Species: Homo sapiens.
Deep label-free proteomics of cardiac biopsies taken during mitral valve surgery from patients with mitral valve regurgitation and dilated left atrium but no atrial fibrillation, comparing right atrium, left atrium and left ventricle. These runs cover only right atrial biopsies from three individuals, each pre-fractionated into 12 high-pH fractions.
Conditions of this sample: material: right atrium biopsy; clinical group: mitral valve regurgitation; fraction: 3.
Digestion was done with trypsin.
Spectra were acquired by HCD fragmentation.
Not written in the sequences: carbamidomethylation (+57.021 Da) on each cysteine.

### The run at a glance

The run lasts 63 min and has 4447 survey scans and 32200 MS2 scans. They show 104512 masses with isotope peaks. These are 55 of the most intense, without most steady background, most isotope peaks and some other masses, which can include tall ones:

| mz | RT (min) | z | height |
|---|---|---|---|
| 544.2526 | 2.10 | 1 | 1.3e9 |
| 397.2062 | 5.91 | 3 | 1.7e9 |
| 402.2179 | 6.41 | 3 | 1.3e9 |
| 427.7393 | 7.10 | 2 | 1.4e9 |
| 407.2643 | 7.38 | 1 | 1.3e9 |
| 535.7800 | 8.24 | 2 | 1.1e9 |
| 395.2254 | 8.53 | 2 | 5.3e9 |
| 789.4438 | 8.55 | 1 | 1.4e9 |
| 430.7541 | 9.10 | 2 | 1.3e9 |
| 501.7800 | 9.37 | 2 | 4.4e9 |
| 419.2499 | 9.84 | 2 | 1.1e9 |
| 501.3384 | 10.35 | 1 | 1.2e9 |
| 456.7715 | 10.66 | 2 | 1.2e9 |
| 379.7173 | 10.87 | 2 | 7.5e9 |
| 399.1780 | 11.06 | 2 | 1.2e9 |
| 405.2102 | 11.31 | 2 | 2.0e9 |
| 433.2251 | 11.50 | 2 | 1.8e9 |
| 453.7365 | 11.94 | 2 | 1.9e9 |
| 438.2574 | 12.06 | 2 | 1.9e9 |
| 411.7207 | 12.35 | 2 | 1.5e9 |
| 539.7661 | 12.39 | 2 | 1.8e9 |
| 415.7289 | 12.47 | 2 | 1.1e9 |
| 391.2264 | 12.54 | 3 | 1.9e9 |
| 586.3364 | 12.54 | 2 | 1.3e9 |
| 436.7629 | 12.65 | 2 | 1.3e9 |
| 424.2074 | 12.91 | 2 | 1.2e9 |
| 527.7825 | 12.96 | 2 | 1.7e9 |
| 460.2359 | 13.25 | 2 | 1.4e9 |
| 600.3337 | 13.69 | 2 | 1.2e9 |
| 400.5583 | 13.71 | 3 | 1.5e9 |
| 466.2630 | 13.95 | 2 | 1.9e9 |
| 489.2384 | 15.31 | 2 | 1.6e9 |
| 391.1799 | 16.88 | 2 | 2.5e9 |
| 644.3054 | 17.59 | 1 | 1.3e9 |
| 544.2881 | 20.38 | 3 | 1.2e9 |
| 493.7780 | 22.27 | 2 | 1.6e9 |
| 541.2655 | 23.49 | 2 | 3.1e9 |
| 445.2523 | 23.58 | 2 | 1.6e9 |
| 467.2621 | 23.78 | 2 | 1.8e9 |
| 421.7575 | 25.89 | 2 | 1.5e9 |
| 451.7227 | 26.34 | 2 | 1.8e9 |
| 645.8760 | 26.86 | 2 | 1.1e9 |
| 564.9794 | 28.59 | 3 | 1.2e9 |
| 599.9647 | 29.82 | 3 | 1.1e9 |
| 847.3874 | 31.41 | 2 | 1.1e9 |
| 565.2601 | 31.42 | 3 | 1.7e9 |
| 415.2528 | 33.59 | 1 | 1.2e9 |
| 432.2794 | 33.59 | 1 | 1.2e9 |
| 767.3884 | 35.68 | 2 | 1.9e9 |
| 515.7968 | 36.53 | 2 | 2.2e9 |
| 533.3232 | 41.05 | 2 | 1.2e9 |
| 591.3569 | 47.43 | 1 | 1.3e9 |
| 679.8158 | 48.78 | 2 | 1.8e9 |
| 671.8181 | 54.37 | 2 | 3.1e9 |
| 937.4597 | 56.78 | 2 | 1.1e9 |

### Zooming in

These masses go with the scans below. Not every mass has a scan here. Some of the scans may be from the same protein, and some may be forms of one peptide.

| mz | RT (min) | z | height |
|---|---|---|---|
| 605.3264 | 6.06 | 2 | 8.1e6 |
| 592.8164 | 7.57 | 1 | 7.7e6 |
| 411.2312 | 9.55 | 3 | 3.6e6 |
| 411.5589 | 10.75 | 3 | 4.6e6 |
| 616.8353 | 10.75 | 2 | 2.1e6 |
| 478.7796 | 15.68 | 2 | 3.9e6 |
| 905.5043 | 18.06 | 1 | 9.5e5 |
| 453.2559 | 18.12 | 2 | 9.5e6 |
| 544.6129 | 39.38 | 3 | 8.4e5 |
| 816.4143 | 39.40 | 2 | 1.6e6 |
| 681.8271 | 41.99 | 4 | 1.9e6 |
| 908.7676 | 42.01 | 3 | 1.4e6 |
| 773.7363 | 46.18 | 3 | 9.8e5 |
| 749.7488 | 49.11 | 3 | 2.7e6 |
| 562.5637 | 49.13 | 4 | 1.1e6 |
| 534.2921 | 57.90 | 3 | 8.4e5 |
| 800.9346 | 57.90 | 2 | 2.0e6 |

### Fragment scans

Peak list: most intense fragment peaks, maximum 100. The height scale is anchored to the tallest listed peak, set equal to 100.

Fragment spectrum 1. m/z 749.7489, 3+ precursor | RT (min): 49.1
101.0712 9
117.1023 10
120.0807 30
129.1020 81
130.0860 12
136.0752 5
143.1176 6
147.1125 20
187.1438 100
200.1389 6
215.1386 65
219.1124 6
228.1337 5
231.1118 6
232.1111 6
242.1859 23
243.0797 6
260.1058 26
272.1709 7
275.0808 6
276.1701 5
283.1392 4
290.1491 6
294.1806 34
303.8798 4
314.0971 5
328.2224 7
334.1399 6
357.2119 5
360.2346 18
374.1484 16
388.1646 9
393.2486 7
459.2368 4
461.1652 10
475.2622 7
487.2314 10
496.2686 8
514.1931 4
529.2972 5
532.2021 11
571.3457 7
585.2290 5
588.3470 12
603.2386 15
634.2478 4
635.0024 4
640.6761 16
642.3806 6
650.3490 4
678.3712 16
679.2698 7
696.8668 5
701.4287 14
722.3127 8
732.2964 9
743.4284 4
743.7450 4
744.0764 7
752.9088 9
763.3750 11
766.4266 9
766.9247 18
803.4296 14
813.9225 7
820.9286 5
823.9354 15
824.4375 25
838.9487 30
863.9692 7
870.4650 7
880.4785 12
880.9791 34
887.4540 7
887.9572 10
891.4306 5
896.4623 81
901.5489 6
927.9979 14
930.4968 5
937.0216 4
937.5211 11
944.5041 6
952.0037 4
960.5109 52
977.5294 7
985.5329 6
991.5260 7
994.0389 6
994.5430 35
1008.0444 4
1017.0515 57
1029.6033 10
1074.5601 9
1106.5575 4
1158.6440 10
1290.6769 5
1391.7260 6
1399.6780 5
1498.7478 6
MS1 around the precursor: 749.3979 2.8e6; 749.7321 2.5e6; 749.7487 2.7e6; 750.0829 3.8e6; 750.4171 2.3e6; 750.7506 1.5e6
Fragment ions: 101.0712 [immonium Q], 120.0807 [immonium F], 129.1020 [y1-H2O], 130.0860 [y1-NH3], 147.1125 [y1], 187.1438 [a2], 200.1389 [internal-QV-CO], 215.1386 [b2], 228.1337 [internal-QV], 242.1859 [internal-LK], 276.1701 [y2-H2O], 294.1806 [y2], 328.2224 [b3], 357.2119 [internal-LKD], 393.2486 [y3], 496.2686 [y8^2+], 571.3457 [b5], 640.6761 [y17^3+], 642.3806 [b6], 650.3490 [y5], 678.3712 [y18^3+], 743.4284 [b7], 743.7450 [parent-H2O^3+], 744.0764 [parent-NH3^3+], 752.9088 [y13^2+], 803.4296 [y14^2+], 838.9487 [y15^2+], 863.9692 [b16^2+], 887.4540 [y16-H2O^2+], 887.9572 [y16-NH3^2+], 896.4623 [y16^2+], 927.9979 [b17^2+], 952.0037 [y17-NH3^2+], 960.5109 [y17^2+], 977.5294 [b18^2+], 991.5260 [y8], 1008.0444 [y18-H2O^2+], 1017.0515 [y18^2+], 1106.5575 [y9], 1290.6769 [y11], 1391.7260 [y12]
Match: TILKDATLTALDRGQQ(deam)QVFK
Probability correct: 85%
Next best: TILKDATLTALDRGQQQ(deam)VFK (10%)
The peaks do not settle the modification site.

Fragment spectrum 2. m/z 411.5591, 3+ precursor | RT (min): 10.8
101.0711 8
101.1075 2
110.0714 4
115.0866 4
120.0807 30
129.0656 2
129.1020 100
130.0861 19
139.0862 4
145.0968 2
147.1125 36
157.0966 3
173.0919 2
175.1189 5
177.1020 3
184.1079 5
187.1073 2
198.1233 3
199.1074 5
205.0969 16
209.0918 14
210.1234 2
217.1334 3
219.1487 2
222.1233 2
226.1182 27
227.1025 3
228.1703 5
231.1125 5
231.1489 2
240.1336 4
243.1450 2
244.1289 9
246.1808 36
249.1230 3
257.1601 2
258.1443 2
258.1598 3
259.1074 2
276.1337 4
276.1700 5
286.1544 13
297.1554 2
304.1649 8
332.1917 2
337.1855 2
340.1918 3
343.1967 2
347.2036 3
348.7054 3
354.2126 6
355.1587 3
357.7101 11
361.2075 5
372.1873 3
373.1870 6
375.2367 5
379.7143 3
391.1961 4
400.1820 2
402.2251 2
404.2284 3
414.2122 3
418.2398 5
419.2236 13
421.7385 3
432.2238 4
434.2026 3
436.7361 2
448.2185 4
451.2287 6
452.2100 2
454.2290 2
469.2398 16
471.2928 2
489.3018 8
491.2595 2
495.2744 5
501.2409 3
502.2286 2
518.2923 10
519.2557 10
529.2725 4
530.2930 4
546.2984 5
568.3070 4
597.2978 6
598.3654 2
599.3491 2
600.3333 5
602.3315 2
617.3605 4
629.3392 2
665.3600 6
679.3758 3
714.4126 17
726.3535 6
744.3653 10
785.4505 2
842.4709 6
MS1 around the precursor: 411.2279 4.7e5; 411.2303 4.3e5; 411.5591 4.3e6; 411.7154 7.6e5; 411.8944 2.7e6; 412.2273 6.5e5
Fragment ions: 101.0711 [immonium Q], 101.1075 [immonium K], 120.0807 [immonium F], 129.0656 [internal-GA], 129.1020 [y1-H2O], 130.0861 [y1-NH3], 147.1125 [y1], 177.1020 [internal-FG-CO], 205.0969 [internal-FG], 226.1182 [b2-H2O], 227.1025 [b2-NH3], 228.1703 [y2-H2O], 244.1289 [b2], 246.1808 [y2], 257.1601 [internal-QK], 276.1337 [internal-FGA], 276.1700 [internal-KF], 297.1554 [internal-APQ], 343.1967 [y3-H2O], 348.7054 [y6-H2O^2+], 354.2126 [internal-PQK], 357.7101 [y6^2+], 361.2075 [y3], 372.1873 [internal-QKD], 373.1870 [b3-H2O], 391.1961 [b3], 404.2284 [internal-KFGA], 421.7385 [y8^2+], 436.7361 [b8^2+], 448.2185 [b4], 469.2398 [internal-PQKD], 471.2928 [y4-H2O], 489.3018 [y4], 491.2595 [a5], 495.2744 [y9^2+], 501.2409 [b5-H2O], 502.2286 [b5-NH3], 519.2557 [b5], 568.3070 [internal-PQKDV], 599.3491 [y5-H2O], 600.3333 [y5-NH3], 617.3605 [y5], 714.4126 [y6], 726.3535 [b7-H2O], 744.3653 [b7], 785.4505 [y7], 842.4709 [y8]
Match: N(deam)KFGAPQKDVK
Probability correct: 99%
Next best: none found

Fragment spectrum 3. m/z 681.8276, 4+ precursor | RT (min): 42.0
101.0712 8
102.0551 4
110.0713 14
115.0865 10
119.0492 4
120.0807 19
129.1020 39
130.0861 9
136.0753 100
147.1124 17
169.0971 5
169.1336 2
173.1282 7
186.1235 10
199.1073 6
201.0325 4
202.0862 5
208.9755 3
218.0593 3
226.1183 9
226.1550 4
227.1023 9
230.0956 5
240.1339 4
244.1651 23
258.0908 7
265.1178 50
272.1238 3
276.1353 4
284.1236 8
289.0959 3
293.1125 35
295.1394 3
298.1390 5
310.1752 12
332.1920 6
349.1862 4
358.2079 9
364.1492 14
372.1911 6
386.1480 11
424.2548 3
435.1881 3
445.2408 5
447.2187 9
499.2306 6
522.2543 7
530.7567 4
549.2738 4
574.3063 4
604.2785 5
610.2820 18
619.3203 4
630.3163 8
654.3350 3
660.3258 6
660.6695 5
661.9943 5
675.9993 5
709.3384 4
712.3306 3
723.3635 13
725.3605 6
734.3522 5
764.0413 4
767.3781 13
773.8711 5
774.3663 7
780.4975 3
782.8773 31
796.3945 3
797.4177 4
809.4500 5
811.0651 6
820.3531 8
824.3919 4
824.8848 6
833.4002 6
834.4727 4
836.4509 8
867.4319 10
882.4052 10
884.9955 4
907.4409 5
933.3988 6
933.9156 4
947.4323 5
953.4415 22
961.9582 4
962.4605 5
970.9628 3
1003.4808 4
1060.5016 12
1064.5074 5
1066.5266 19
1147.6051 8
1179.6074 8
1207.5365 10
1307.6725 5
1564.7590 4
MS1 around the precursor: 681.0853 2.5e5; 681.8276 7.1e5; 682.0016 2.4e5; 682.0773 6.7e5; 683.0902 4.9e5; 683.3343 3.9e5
Fragment ions: 101.0712 [immonium Q], 102.0551 [immonium E], 110.0713 [immonium H], 120.0807 [immonium F], 129.1020 [y1-H2O], 130.0861 [y1-NH3], 136.0753 [immonium Y], 147.1124 [y1], 186.1235 [internal-GK], 199.1073 [internal-TP], 230.0956 [internal-PC-CO], 258.0908 [internal-PC], 265.1178 [a2], 272.1238 [internal-EAA], 276.1353 [internal-QF], 289.0959 [internal-CQ], 293.1125 [b2], 349.1862 [internal-YGK], 358.2079 [y3], 364.1492 [b3], 386.1480 [internal-PCQ], 435.1881 [b4], 445.2408 [y4], 499.2306 [internal-PCQL], 522.2543 [y14^3+], 630.3163 [y6], 654.3350 [y12^2+], 734.3522 [y13^2+], 767.3781 [y7], 773.8711 [y14-H2O^2+], 774.3663 [y14-NH3^2+], 782.8773 [y14^2+], 811.0651 [y22^3+], 824.3919 [y15-H2O^2+], 824.8848 [y15-NH3^2+], 833.4002 [y15^2+], 882.4052 [y8], 953.4415 [y9], 961.9582 [y17-H2O^2+], 962.4605 [y17-NH3^2+], 970.9628 [y17^2+], 1066.5266 [y10], 1179.6074 [y11], 1307.6725 [y12], 1564.7590 [y14]
Match: YEAAYGKQFTPCQLLADHANSPNK with an M+1 precursor
Probability correct: 95%
Next best: none found

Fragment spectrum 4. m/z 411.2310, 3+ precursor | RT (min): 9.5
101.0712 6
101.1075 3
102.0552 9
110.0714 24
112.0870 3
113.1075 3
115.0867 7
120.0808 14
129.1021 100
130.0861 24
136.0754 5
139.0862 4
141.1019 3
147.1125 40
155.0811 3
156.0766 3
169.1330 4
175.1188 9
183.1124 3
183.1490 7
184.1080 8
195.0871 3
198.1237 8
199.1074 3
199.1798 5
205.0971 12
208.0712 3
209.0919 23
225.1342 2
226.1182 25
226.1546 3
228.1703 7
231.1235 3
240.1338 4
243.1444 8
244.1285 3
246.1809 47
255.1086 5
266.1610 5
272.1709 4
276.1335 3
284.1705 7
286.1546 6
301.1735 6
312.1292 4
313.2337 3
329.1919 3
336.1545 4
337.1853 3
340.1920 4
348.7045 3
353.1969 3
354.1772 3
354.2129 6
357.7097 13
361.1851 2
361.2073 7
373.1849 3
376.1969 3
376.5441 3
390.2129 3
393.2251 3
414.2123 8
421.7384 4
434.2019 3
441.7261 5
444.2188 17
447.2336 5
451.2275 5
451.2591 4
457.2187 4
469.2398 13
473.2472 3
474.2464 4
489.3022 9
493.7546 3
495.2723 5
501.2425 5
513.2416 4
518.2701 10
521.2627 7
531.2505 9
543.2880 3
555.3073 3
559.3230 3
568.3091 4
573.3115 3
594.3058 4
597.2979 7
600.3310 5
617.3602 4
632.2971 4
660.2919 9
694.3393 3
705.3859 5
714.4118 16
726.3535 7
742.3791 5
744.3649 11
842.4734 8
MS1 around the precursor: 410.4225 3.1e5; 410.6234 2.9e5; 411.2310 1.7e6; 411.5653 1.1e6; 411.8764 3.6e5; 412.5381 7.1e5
Against scan 2, this peptide measures about 0.98 Da lighter. Recurring here: scan 2's y3, y4, y5, y6, y6^2+, y8, y8^2+ and y9^2+. Shifted by that mass: scan 2's b2 to 243.1444, b3 to 390.2129, b4 to 447.2336, b5 to 518.2701.
Fragment ions: 101.0712 [immonium Q], 101.1075 [immonium K], 120.0808 [immonium F], 129.1021 [y1-H2O], 130.0861 [y1-NH3], 147.1125 [y1], 225.1342 [b2-H2O], 226.1182 [b2-NH3], 228.1703 [y2-H2O], 243.1444 [b2], 246.1809 [y2], 276.1335 [internal-FGA], 348.7045 [y6-H2O^2+], 354.1772 [internal-GAPQ], 354.2129 [internal-PQK], 357.7097 [y6^2+], 361.2073 [y3], 373.1849 [b3-NH3], 390.2129 [b3], 393.2251 [y7^2+], 421.7384 [y8^2+], 447.2336 [b4], 469.2398 [internal-PQKD], 489.3022 [y4], 493.7546 [b9^2+], 495.2723 [y9^2+], 501.2425 [b5-NH3], 518.2701 [b5], 543.2880 [b10^2+], 559.3230 [y10^2+], 568.3091 [internal-PQKDV], 600.3310 [y5-NH3], 617.3602 [y5], 714.4118 [y6], 726.3535 [b7-NH3], 842.4734 [y8]
Match: NKFGAPQKDVK
Probability correct: 99%
Next best: none found

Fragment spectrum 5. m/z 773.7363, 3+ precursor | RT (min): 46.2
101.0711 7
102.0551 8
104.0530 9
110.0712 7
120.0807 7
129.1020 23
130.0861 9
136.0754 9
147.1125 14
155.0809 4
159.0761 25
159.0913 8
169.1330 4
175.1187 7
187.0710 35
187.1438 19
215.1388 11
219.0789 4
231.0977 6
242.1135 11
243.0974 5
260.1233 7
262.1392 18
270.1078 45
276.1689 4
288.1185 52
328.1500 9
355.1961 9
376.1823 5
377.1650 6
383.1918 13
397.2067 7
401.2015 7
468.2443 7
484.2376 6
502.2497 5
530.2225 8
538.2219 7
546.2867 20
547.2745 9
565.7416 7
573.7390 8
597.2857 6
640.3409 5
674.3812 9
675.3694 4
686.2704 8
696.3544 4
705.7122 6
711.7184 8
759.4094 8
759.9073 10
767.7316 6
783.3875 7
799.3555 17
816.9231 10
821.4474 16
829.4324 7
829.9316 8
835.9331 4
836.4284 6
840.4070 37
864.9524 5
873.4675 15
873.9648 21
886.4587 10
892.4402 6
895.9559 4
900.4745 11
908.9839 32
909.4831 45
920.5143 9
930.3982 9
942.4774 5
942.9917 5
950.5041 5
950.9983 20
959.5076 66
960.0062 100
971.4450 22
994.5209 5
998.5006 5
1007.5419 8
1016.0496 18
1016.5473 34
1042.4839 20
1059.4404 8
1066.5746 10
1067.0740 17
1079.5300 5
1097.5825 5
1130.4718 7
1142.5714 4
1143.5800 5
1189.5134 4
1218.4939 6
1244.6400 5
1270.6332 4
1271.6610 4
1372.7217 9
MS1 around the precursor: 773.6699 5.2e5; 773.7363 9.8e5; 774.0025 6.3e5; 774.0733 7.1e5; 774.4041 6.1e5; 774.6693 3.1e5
Fragment ions: 101.0711 [immonium Q], 120.0807 [immonium F], 129.1020 [y1-H2O], 130.0861 [y1-NH3], 147.1125 [y1], 159.0761 [a2], 187.0710 [b2], 187.1438 [internal-TL-CO], 215.1388 [internal-TL], 260.1233 [a3], 262.1392 [y2], 270.1078 [b3-H2O], 276.1689 [internal-FK], 288.1185 [b3], 376.1823 [y3], 383.1918 [b4-H2O], 401.2015 [b4], 484.2376 [b5-H2O], 502.2497 [b5], 546.2867 [y5], 674.3812 [y6], 759.4094 [y13^2+], 759.9073 [y13^2+ iso1], 767.7316 [parent-NH3^3+], 783.3875 [b8-H2O], 816.9231 [y14^2+], 821.4474 [y7], 864.9524 [y15-NH3^2+], 873.4675 [y15^2+], 873.9648 [y15^2+ iso1], 900.4745 [y16-NH3^2+], 908.9839 [y16^2+], 909.4831 [y16^2+ iso1], 920.5143 [y8], 950.5041 [y17-H2O^2+], 950.9983 [y17-NH3^2+], 959.5076 [y17^2+], 960.0062 [y17^2+ iso1], 1007.5419 [y18-NH3^2+], 1016.0496 [y18^2+], 1016.5473 [y18^2+ iso1], 1066.5746 [y19^2+], 1067.0740 [y19^2+ iso1], 1142.5714 [b11], 1143.5800 [b11 iso1], 1270.6332 [b12]
Match: DATLTALDRGQQQVFKGLNDK with an M+1 precursor
Probability correct: 75%
Next best: DATLTALDRGQQQ(deam)VFKGLNDK (5%); something else (20%)

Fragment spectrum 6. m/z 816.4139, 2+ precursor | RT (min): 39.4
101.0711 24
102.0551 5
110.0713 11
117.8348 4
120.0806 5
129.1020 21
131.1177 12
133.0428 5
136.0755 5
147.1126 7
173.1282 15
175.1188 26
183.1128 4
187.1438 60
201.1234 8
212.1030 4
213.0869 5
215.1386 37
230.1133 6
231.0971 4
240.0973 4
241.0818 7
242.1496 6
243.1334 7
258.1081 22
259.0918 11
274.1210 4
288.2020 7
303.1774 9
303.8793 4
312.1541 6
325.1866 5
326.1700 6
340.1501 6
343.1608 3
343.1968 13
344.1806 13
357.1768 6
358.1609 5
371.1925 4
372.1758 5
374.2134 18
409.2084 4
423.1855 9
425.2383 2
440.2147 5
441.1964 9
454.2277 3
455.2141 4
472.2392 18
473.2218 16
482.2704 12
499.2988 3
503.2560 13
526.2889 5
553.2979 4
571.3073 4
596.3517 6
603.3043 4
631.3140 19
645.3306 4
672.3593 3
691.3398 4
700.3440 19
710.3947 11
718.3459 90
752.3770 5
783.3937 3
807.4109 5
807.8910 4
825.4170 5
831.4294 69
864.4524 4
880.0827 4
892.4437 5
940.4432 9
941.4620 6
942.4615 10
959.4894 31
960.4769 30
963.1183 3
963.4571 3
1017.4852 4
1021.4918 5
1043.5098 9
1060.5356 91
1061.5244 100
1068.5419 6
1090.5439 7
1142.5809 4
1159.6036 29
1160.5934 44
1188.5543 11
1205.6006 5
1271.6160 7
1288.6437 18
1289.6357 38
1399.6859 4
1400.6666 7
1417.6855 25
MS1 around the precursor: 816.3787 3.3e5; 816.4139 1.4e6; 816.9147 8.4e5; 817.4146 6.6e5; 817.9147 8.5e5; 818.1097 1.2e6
Fragment ions: 101.0711 [immonium Q], 102.0551 [immonium E], 173.1282 [internal-VT-CO], 175.1188 [y1], 183.1128 [internal-VT-H2O], 187.1438 [a2], 201.1234 [internal-VT], 213.0869 [internal-TQ(deam)-H2O], 215.1386 [b2], 230.1133 [internal-QE-CO], 231.0971 [internal-TQ(deam)], 240.0973 [internal-QE-H2O], 242.1496 [internal-LQ], 243.1334 [internal-Q(deam)L], 258.1081 [internal-QE], 303.1774 [y2], 325.1866 [b3-H2O], 326.1700 [b3-NH3], 343.1968 [b3], 344.1806 [internal-TQ(deam)L], 357.1768 [internal-QEV], 371.1925 [internal-LQE], 374.2134 [y3], 454.2277 [b4-H2O], 455.2141 [b4-NH3], 472.2392 [b4], 503.2560 [y4], 553.2979 [b5-H2O], 571.3073 [b5], 631.3140 [y5], 672.3593 [b6], 718.3459 [y6], 783.3937 [b7-H2O], 807.4109 [parent-H2O^2+], 831.4294 [y7], 942.4615 [y8-H2O], 960.4769 [y8], 1043.5098 [y9-H2O], 1061.5244 [y9], 1142.5809 [y10-H2O], 1160.5934 [y10], 1271.6160 [y11-H2O], 1289.6357 [y11], 1399.6859 [y12-H2O], 1400.6666 [y12-NH3], 1417.6855 [y12]
Match: TLQEVTQ(deam)LSQEAQR
Probability correct: 98%
Next best: none found

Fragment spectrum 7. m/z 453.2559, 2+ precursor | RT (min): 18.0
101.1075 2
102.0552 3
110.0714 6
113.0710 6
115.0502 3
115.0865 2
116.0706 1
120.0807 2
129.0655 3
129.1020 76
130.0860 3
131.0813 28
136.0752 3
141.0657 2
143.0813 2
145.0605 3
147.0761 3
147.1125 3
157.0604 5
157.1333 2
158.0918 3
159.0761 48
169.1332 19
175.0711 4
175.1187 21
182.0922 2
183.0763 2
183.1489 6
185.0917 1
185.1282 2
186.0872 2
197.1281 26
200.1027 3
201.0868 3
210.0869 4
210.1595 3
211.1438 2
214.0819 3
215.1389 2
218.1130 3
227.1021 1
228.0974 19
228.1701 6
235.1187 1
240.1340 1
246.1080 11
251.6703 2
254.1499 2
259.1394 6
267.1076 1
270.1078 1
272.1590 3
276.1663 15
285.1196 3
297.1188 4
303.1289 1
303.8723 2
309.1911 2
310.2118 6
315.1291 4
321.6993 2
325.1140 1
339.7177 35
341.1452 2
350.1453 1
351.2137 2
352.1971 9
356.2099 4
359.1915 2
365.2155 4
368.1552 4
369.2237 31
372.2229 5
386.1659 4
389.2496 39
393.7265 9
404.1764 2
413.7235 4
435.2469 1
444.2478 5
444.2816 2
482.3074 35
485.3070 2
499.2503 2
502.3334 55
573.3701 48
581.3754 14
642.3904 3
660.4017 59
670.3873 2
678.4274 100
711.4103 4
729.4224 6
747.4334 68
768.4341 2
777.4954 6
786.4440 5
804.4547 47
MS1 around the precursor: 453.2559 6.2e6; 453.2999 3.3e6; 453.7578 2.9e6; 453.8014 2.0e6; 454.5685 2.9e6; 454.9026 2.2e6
Fragment ions: 131.0813 [a2], 141.0657 [b2-H2O], 145.0605 [internal-GS], 147.0761 [internal-SS-CO], 157.0604 [internal-SS-H2O], 157.1333 [internal-AL-CO], 158.0918 [y1-NH3], 159.0761 [b2], 175.0711 [internal-SS], 175.1187 [y1], 185.1282 [internal-AL], 197.1281 [internal-LT-H2O], 215.1389 [internal-LT], 218.1130 [a3], 228.0974 [b3-H2O], 246.1080 [b3], 251.6703 [y4^2+], 254.1499 [internal-SAL-H2O], 259.1394 [y2-NH3], 272.1590 [internal-SAL], 276.1663 [y2], 303.1289 [internal-GSSA], 315.1291 [b4-H2O], 321.6993 [y6-H2O^2+], 359.1915 [internal-SSAL], 365.2155 [y7-H2O^2+], 372.2229 [y3-NH3], 386.1659 [b5-H2O], 389.2496 [y3], 393.7265 [y8-H2O^2+], 404.1764 [b5], 444.2478 [parent-H2O^2+], 485.3070 [y4-NH3], 499.2503 [b6-H2O], 502.3334 [y4], 573.3701 [y5], 642.3904 [y6-H2O], 660.4017 [y6], 729.4224 [y7-H2O], 747.4334 [y7], 786.4440 [y8-H2O], 804.4547 [y8]
Match: TGSSALLTR
Probability correct: 99%
Next best: none found

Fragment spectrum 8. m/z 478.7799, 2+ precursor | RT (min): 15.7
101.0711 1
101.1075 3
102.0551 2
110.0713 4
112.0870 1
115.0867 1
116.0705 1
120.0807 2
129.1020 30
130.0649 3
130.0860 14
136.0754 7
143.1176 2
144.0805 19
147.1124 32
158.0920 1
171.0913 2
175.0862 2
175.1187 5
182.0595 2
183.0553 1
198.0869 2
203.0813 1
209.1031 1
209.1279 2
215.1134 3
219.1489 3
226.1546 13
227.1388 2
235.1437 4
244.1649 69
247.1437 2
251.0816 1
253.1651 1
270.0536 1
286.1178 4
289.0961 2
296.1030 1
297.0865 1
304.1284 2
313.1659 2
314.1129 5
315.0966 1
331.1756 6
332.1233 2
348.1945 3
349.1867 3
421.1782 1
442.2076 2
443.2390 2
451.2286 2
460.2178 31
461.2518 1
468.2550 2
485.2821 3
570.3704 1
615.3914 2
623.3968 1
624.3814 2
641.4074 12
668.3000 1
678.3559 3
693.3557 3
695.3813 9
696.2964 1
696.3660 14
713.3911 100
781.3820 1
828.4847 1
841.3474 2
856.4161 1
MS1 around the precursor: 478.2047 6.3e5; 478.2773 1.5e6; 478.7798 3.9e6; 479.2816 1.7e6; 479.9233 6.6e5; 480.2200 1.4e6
Fragment ions: 101.0711 [a1], 101.1075 [immonium K], 112.0870 [immonium R-NH3], 129.1020 [y1-H2O], 130.0860 [y1-NH3], 147.1124 [y1], 198.0869 [b2-H2O], 226.1546 [y2-H2O], 227.1388 [y2-NH3], 244.1649 [y2], 348.1945 [b6-H2O^2+], 468.2550 [b4-NH3], 485.2821 [b4], 695.3813 [b6-H2O], 696.3660 [b6-NH3], 713.3911 [b6], 828.4847 [y7]
Match: QSLRLDPK
Probability correct: 98%
Next best: none found

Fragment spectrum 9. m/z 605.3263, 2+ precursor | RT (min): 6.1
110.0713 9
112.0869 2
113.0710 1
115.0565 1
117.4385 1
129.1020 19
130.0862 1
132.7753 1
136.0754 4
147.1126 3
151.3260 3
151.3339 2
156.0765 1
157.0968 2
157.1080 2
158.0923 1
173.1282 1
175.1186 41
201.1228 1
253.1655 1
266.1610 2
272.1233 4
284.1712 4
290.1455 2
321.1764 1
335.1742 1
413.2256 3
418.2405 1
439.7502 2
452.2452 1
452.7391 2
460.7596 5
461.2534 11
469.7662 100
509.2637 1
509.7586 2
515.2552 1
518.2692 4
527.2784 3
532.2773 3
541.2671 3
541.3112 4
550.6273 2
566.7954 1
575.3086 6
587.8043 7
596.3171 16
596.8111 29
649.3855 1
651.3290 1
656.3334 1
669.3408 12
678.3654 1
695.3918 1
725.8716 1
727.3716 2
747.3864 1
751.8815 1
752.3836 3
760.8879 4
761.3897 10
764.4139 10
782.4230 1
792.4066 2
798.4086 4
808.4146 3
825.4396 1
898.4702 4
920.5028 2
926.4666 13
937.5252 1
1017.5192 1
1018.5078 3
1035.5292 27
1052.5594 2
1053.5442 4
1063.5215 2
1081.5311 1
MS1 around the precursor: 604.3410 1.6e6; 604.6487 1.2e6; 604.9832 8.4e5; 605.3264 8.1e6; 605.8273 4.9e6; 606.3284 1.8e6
Fragment ions: 110.0713 [immonium H], 112.0869 [immonium R-NH3], 129.1020 [a2], 157.0968 [b2], 157.1080 [y1-H2O], 158.0923 [y1-NH3], 175.1186 [y1], 272.1233 [b3], 290.1455 [y2], 335.1742 [y5^2+], 413.2256 [y6^2+], 418.2405 [y3], 452.2452 [b8-NH3^2+], 460.7596 [b8^2+], 461.2534 [y7-NH3^2+], 469.7662 [y7^2+], 509.2637 [b9-H2O^2+], 509.7586 [b9-NH3^2+], 515.2552 [y4-NH3], 518.2692 [b9^2+], 527.2784 [y8^2+], 532.2773 [y4], 541.3112 [b5], 596.3171 [parent-H2O^2+], 596.8111 [parent-NH3^2+], 651.3290 [y5-H2O], 669.3408 [y5], 678.3654 [b6], 764.4139 [a7], 792.4066 [b7], 808.4146 [y6-NH3], 825.4396 [y6], 920.5028 [b8], 1017.5192 [b9-H2O], 1018.5078 [b9-NH3], 1035.5292 [b9], 1053.5442 [y8]
Match: GVDIRHNKDR
Probability correct: 99%
Next best: none found

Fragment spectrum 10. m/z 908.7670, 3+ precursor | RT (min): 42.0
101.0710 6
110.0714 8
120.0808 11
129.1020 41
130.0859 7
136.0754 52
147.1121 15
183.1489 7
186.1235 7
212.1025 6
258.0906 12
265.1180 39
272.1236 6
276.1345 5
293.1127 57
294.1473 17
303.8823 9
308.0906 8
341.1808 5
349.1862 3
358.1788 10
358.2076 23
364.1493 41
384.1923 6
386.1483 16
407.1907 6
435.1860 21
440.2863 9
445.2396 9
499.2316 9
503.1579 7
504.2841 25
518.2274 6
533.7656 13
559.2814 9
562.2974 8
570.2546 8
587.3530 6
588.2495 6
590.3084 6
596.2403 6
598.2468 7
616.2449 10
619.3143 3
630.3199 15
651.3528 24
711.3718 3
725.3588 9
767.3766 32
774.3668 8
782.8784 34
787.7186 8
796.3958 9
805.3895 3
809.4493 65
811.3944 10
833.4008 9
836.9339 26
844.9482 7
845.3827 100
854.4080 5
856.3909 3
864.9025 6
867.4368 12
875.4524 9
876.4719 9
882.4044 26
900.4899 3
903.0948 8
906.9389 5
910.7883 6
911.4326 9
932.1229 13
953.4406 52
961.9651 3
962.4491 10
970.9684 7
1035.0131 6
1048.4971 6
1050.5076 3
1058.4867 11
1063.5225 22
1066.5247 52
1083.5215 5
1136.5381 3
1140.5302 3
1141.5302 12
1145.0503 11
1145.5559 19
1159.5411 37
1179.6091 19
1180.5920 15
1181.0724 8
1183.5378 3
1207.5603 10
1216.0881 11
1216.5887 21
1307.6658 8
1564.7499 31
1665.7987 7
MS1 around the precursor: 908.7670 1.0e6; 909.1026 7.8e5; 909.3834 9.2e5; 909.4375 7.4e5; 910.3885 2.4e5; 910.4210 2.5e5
Fragment ions: 101.0710 [immonium Q], 110.0714 [immonium H], 120.0808 [immonium F], 129.1020 [y1-H2O], 130.0859 [y1-NH3], 136.0754 [immonium Y], 147.1121 [y1], 186.1235 [internal-GK], 212.1025 [internal-PN], 258.0906 [internal-PC], 265.1180 [a2], 272.1236 [internal-EAA], 276.1345 [internal-QF], 293.1127 [b2], 341.1808 [y3-NH3], 349.1862 [internal-YGK], 358.2076 [y3], 364.1493 [b3], 384.1923 [y7^2+], 386.1483 [internal-PCQ], 407.1907 [a4], 435.1860 [b4], 445.2396 [y4], 499.2316 [internal-PCQL], 533.7656 [y10^2+], 559.2814 [y5], 570.2546 [a5], 590.3084 [y11^2+], 598.2468 [b5], 630.3199 [y6], 767.3766 [y7], 774.3668 [y14-NH3^2+], 782.8784 [y14^2+], 833.4008 [y15^2+], 882.4044 [y8], 906.9389 [y16^2+], 953.4406 [y9], 961.9651 [y17-H2O^2+], 962.4491 [y17-NH3^2+], 970.9684 [y17^2+], 1035.0131 [y18^2+], 1058.4867 [b9], 1063.5225 [y19^2+], 1066.5247 [y10], 1136.5381 [y20-NH3^2+], 1141.5302 [b10-H2O], 1145.0503 [y20^2+], 1145.5559 [y20^2+ iso1], 1159.5411 [b10], 1179.6091 [y11], 1183.5378 [b21^2+], 1216.0881 [y22^2+], 1216.5887 [y22^2+ iso1], 1307.6658 [y12], 1564.7499 [y14], 1665.7987 [y15]
Match: YEAAYGKQFTPCQLLADHANSPNK with an M+1 precursor
Probability correct: 99%
Next best: none found

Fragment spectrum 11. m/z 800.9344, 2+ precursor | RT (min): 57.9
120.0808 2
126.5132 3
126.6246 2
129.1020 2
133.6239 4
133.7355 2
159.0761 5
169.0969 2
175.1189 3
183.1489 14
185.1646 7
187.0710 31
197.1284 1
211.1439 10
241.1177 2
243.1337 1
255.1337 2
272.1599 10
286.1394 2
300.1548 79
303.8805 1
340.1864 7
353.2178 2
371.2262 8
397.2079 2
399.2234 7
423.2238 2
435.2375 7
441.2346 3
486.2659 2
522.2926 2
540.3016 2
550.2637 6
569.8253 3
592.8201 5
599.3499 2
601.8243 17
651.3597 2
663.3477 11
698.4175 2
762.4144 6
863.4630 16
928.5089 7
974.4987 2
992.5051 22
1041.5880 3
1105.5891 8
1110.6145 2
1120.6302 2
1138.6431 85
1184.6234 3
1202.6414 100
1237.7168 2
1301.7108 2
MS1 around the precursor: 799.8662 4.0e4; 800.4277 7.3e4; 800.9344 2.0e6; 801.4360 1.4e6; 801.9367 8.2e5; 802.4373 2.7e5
Fragment ions: 159.0761 [a2], 175.1189 [y1], 183.1489 [internal-PL-CO], 187.0710 [b2], 197.1284 [internal-VP], 211.1439 [internal-PL], 243.1337 [internal-Q(deam)L], 272.1599 [a3], 300.1548 [b3], 340.1864 [internal-PLE], 371.2262 [a4], 399.2234 [b4], 435.2375 [y3], 441.2346 [internal-PLET], 486.2659 [y4-CH4SO], 540.3016 [internal-PLETV], 550.2637 [y4], 569.8253 [y10-CH4SO^2+], 592.8201 [y10-H2O^2+], 599.3499 [y5-CH4SO], 601.8243 [y10^2+], 651.3597 [y11^2+], 663.3477 [y5], 698.4175 [y6-CH4SO], 762.4144 [y6], 863.4630 [y7], 928.5089 [y8-CH4SO], 974.4987 [y8-H2O], 992.5051 [y8], 1041.5880 [y9-CH4SO], 1105.5891 [y9], 1138.6431 [y10-CH4SO], 1184.6234 [y10-H2O], 1202.6414 [y10], 1237.7168 [y11-CH4SO], 1301.7108 [y11]
Match: GQ(deam)LVPLETVLDM(ox)LR
Probability correct: 98%
Next best: none found

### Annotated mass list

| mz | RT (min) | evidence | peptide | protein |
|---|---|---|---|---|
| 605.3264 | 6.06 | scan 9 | GVDIRHNKDR | RPL18 |
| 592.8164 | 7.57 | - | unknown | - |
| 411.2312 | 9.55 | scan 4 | NKFGAPQKDVK | HADHA |
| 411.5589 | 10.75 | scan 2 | N(deam)KFGAPQKDVK | HADHA |
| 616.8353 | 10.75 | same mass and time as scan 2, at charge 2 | N(deam)KFGAPQKDVK | HADHA |
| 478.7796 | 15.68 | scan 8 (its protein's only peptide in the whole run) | QSLRLDPK | TECR (rests on one peptide) |
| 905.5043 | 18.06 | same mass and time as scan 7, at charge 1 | TGSSALLTR | HADHA |
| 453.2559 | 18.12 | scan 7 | TGSSALLTR | HADHA |
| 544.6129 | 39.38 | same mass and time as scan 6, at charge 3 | TLQEVTQ(deam)LSQEAQR | HADHA |
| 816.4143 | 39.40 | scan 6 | TLQEVTQ(deam)LSQEAQR | HADHA |
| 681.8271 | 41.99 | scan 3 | YEAAYGKQFTPCQLLADHANSPNK with an M+1 precursor | HADHA |
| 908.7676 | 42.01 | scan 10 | YEAAYGKQFTPCQLLADHANSPNK with an M+1 precursor | HADHA |
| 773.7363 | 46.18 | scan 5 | DATLTALDRGQQQVFKGLNDK with an M+1 precursor (uncertain) | HADHA, if the peptide is right |
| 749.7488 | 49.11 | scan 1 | TILKDATLTALDRGQQ(deam)QVFK (site uncertain) | HADHA |
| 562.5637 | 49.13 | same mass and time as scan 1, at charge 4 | TILKDATLTALDRGQQ(deam)QVFK (site uncertain) | HADHA |
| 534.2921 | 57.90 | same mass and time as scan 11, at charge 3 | GQ(deam)LVPLETVLDM(ox)LR | AK1 |
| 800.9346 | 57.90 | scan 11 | GQ(deam)LVPLETVLDM(ox)LR | AK1 |

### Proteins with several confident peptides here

- Scans 1, 2, 3, 4, 6, 7 and 10: 5 peptides of Trifunctional enzyme subunit alpha, mitochondrial (HADHA, P40939). These scans cover residues 30-38, 112-125, 352-362, 387-406 and 736-759 of its 763 residues. Scan 5 may belong here too.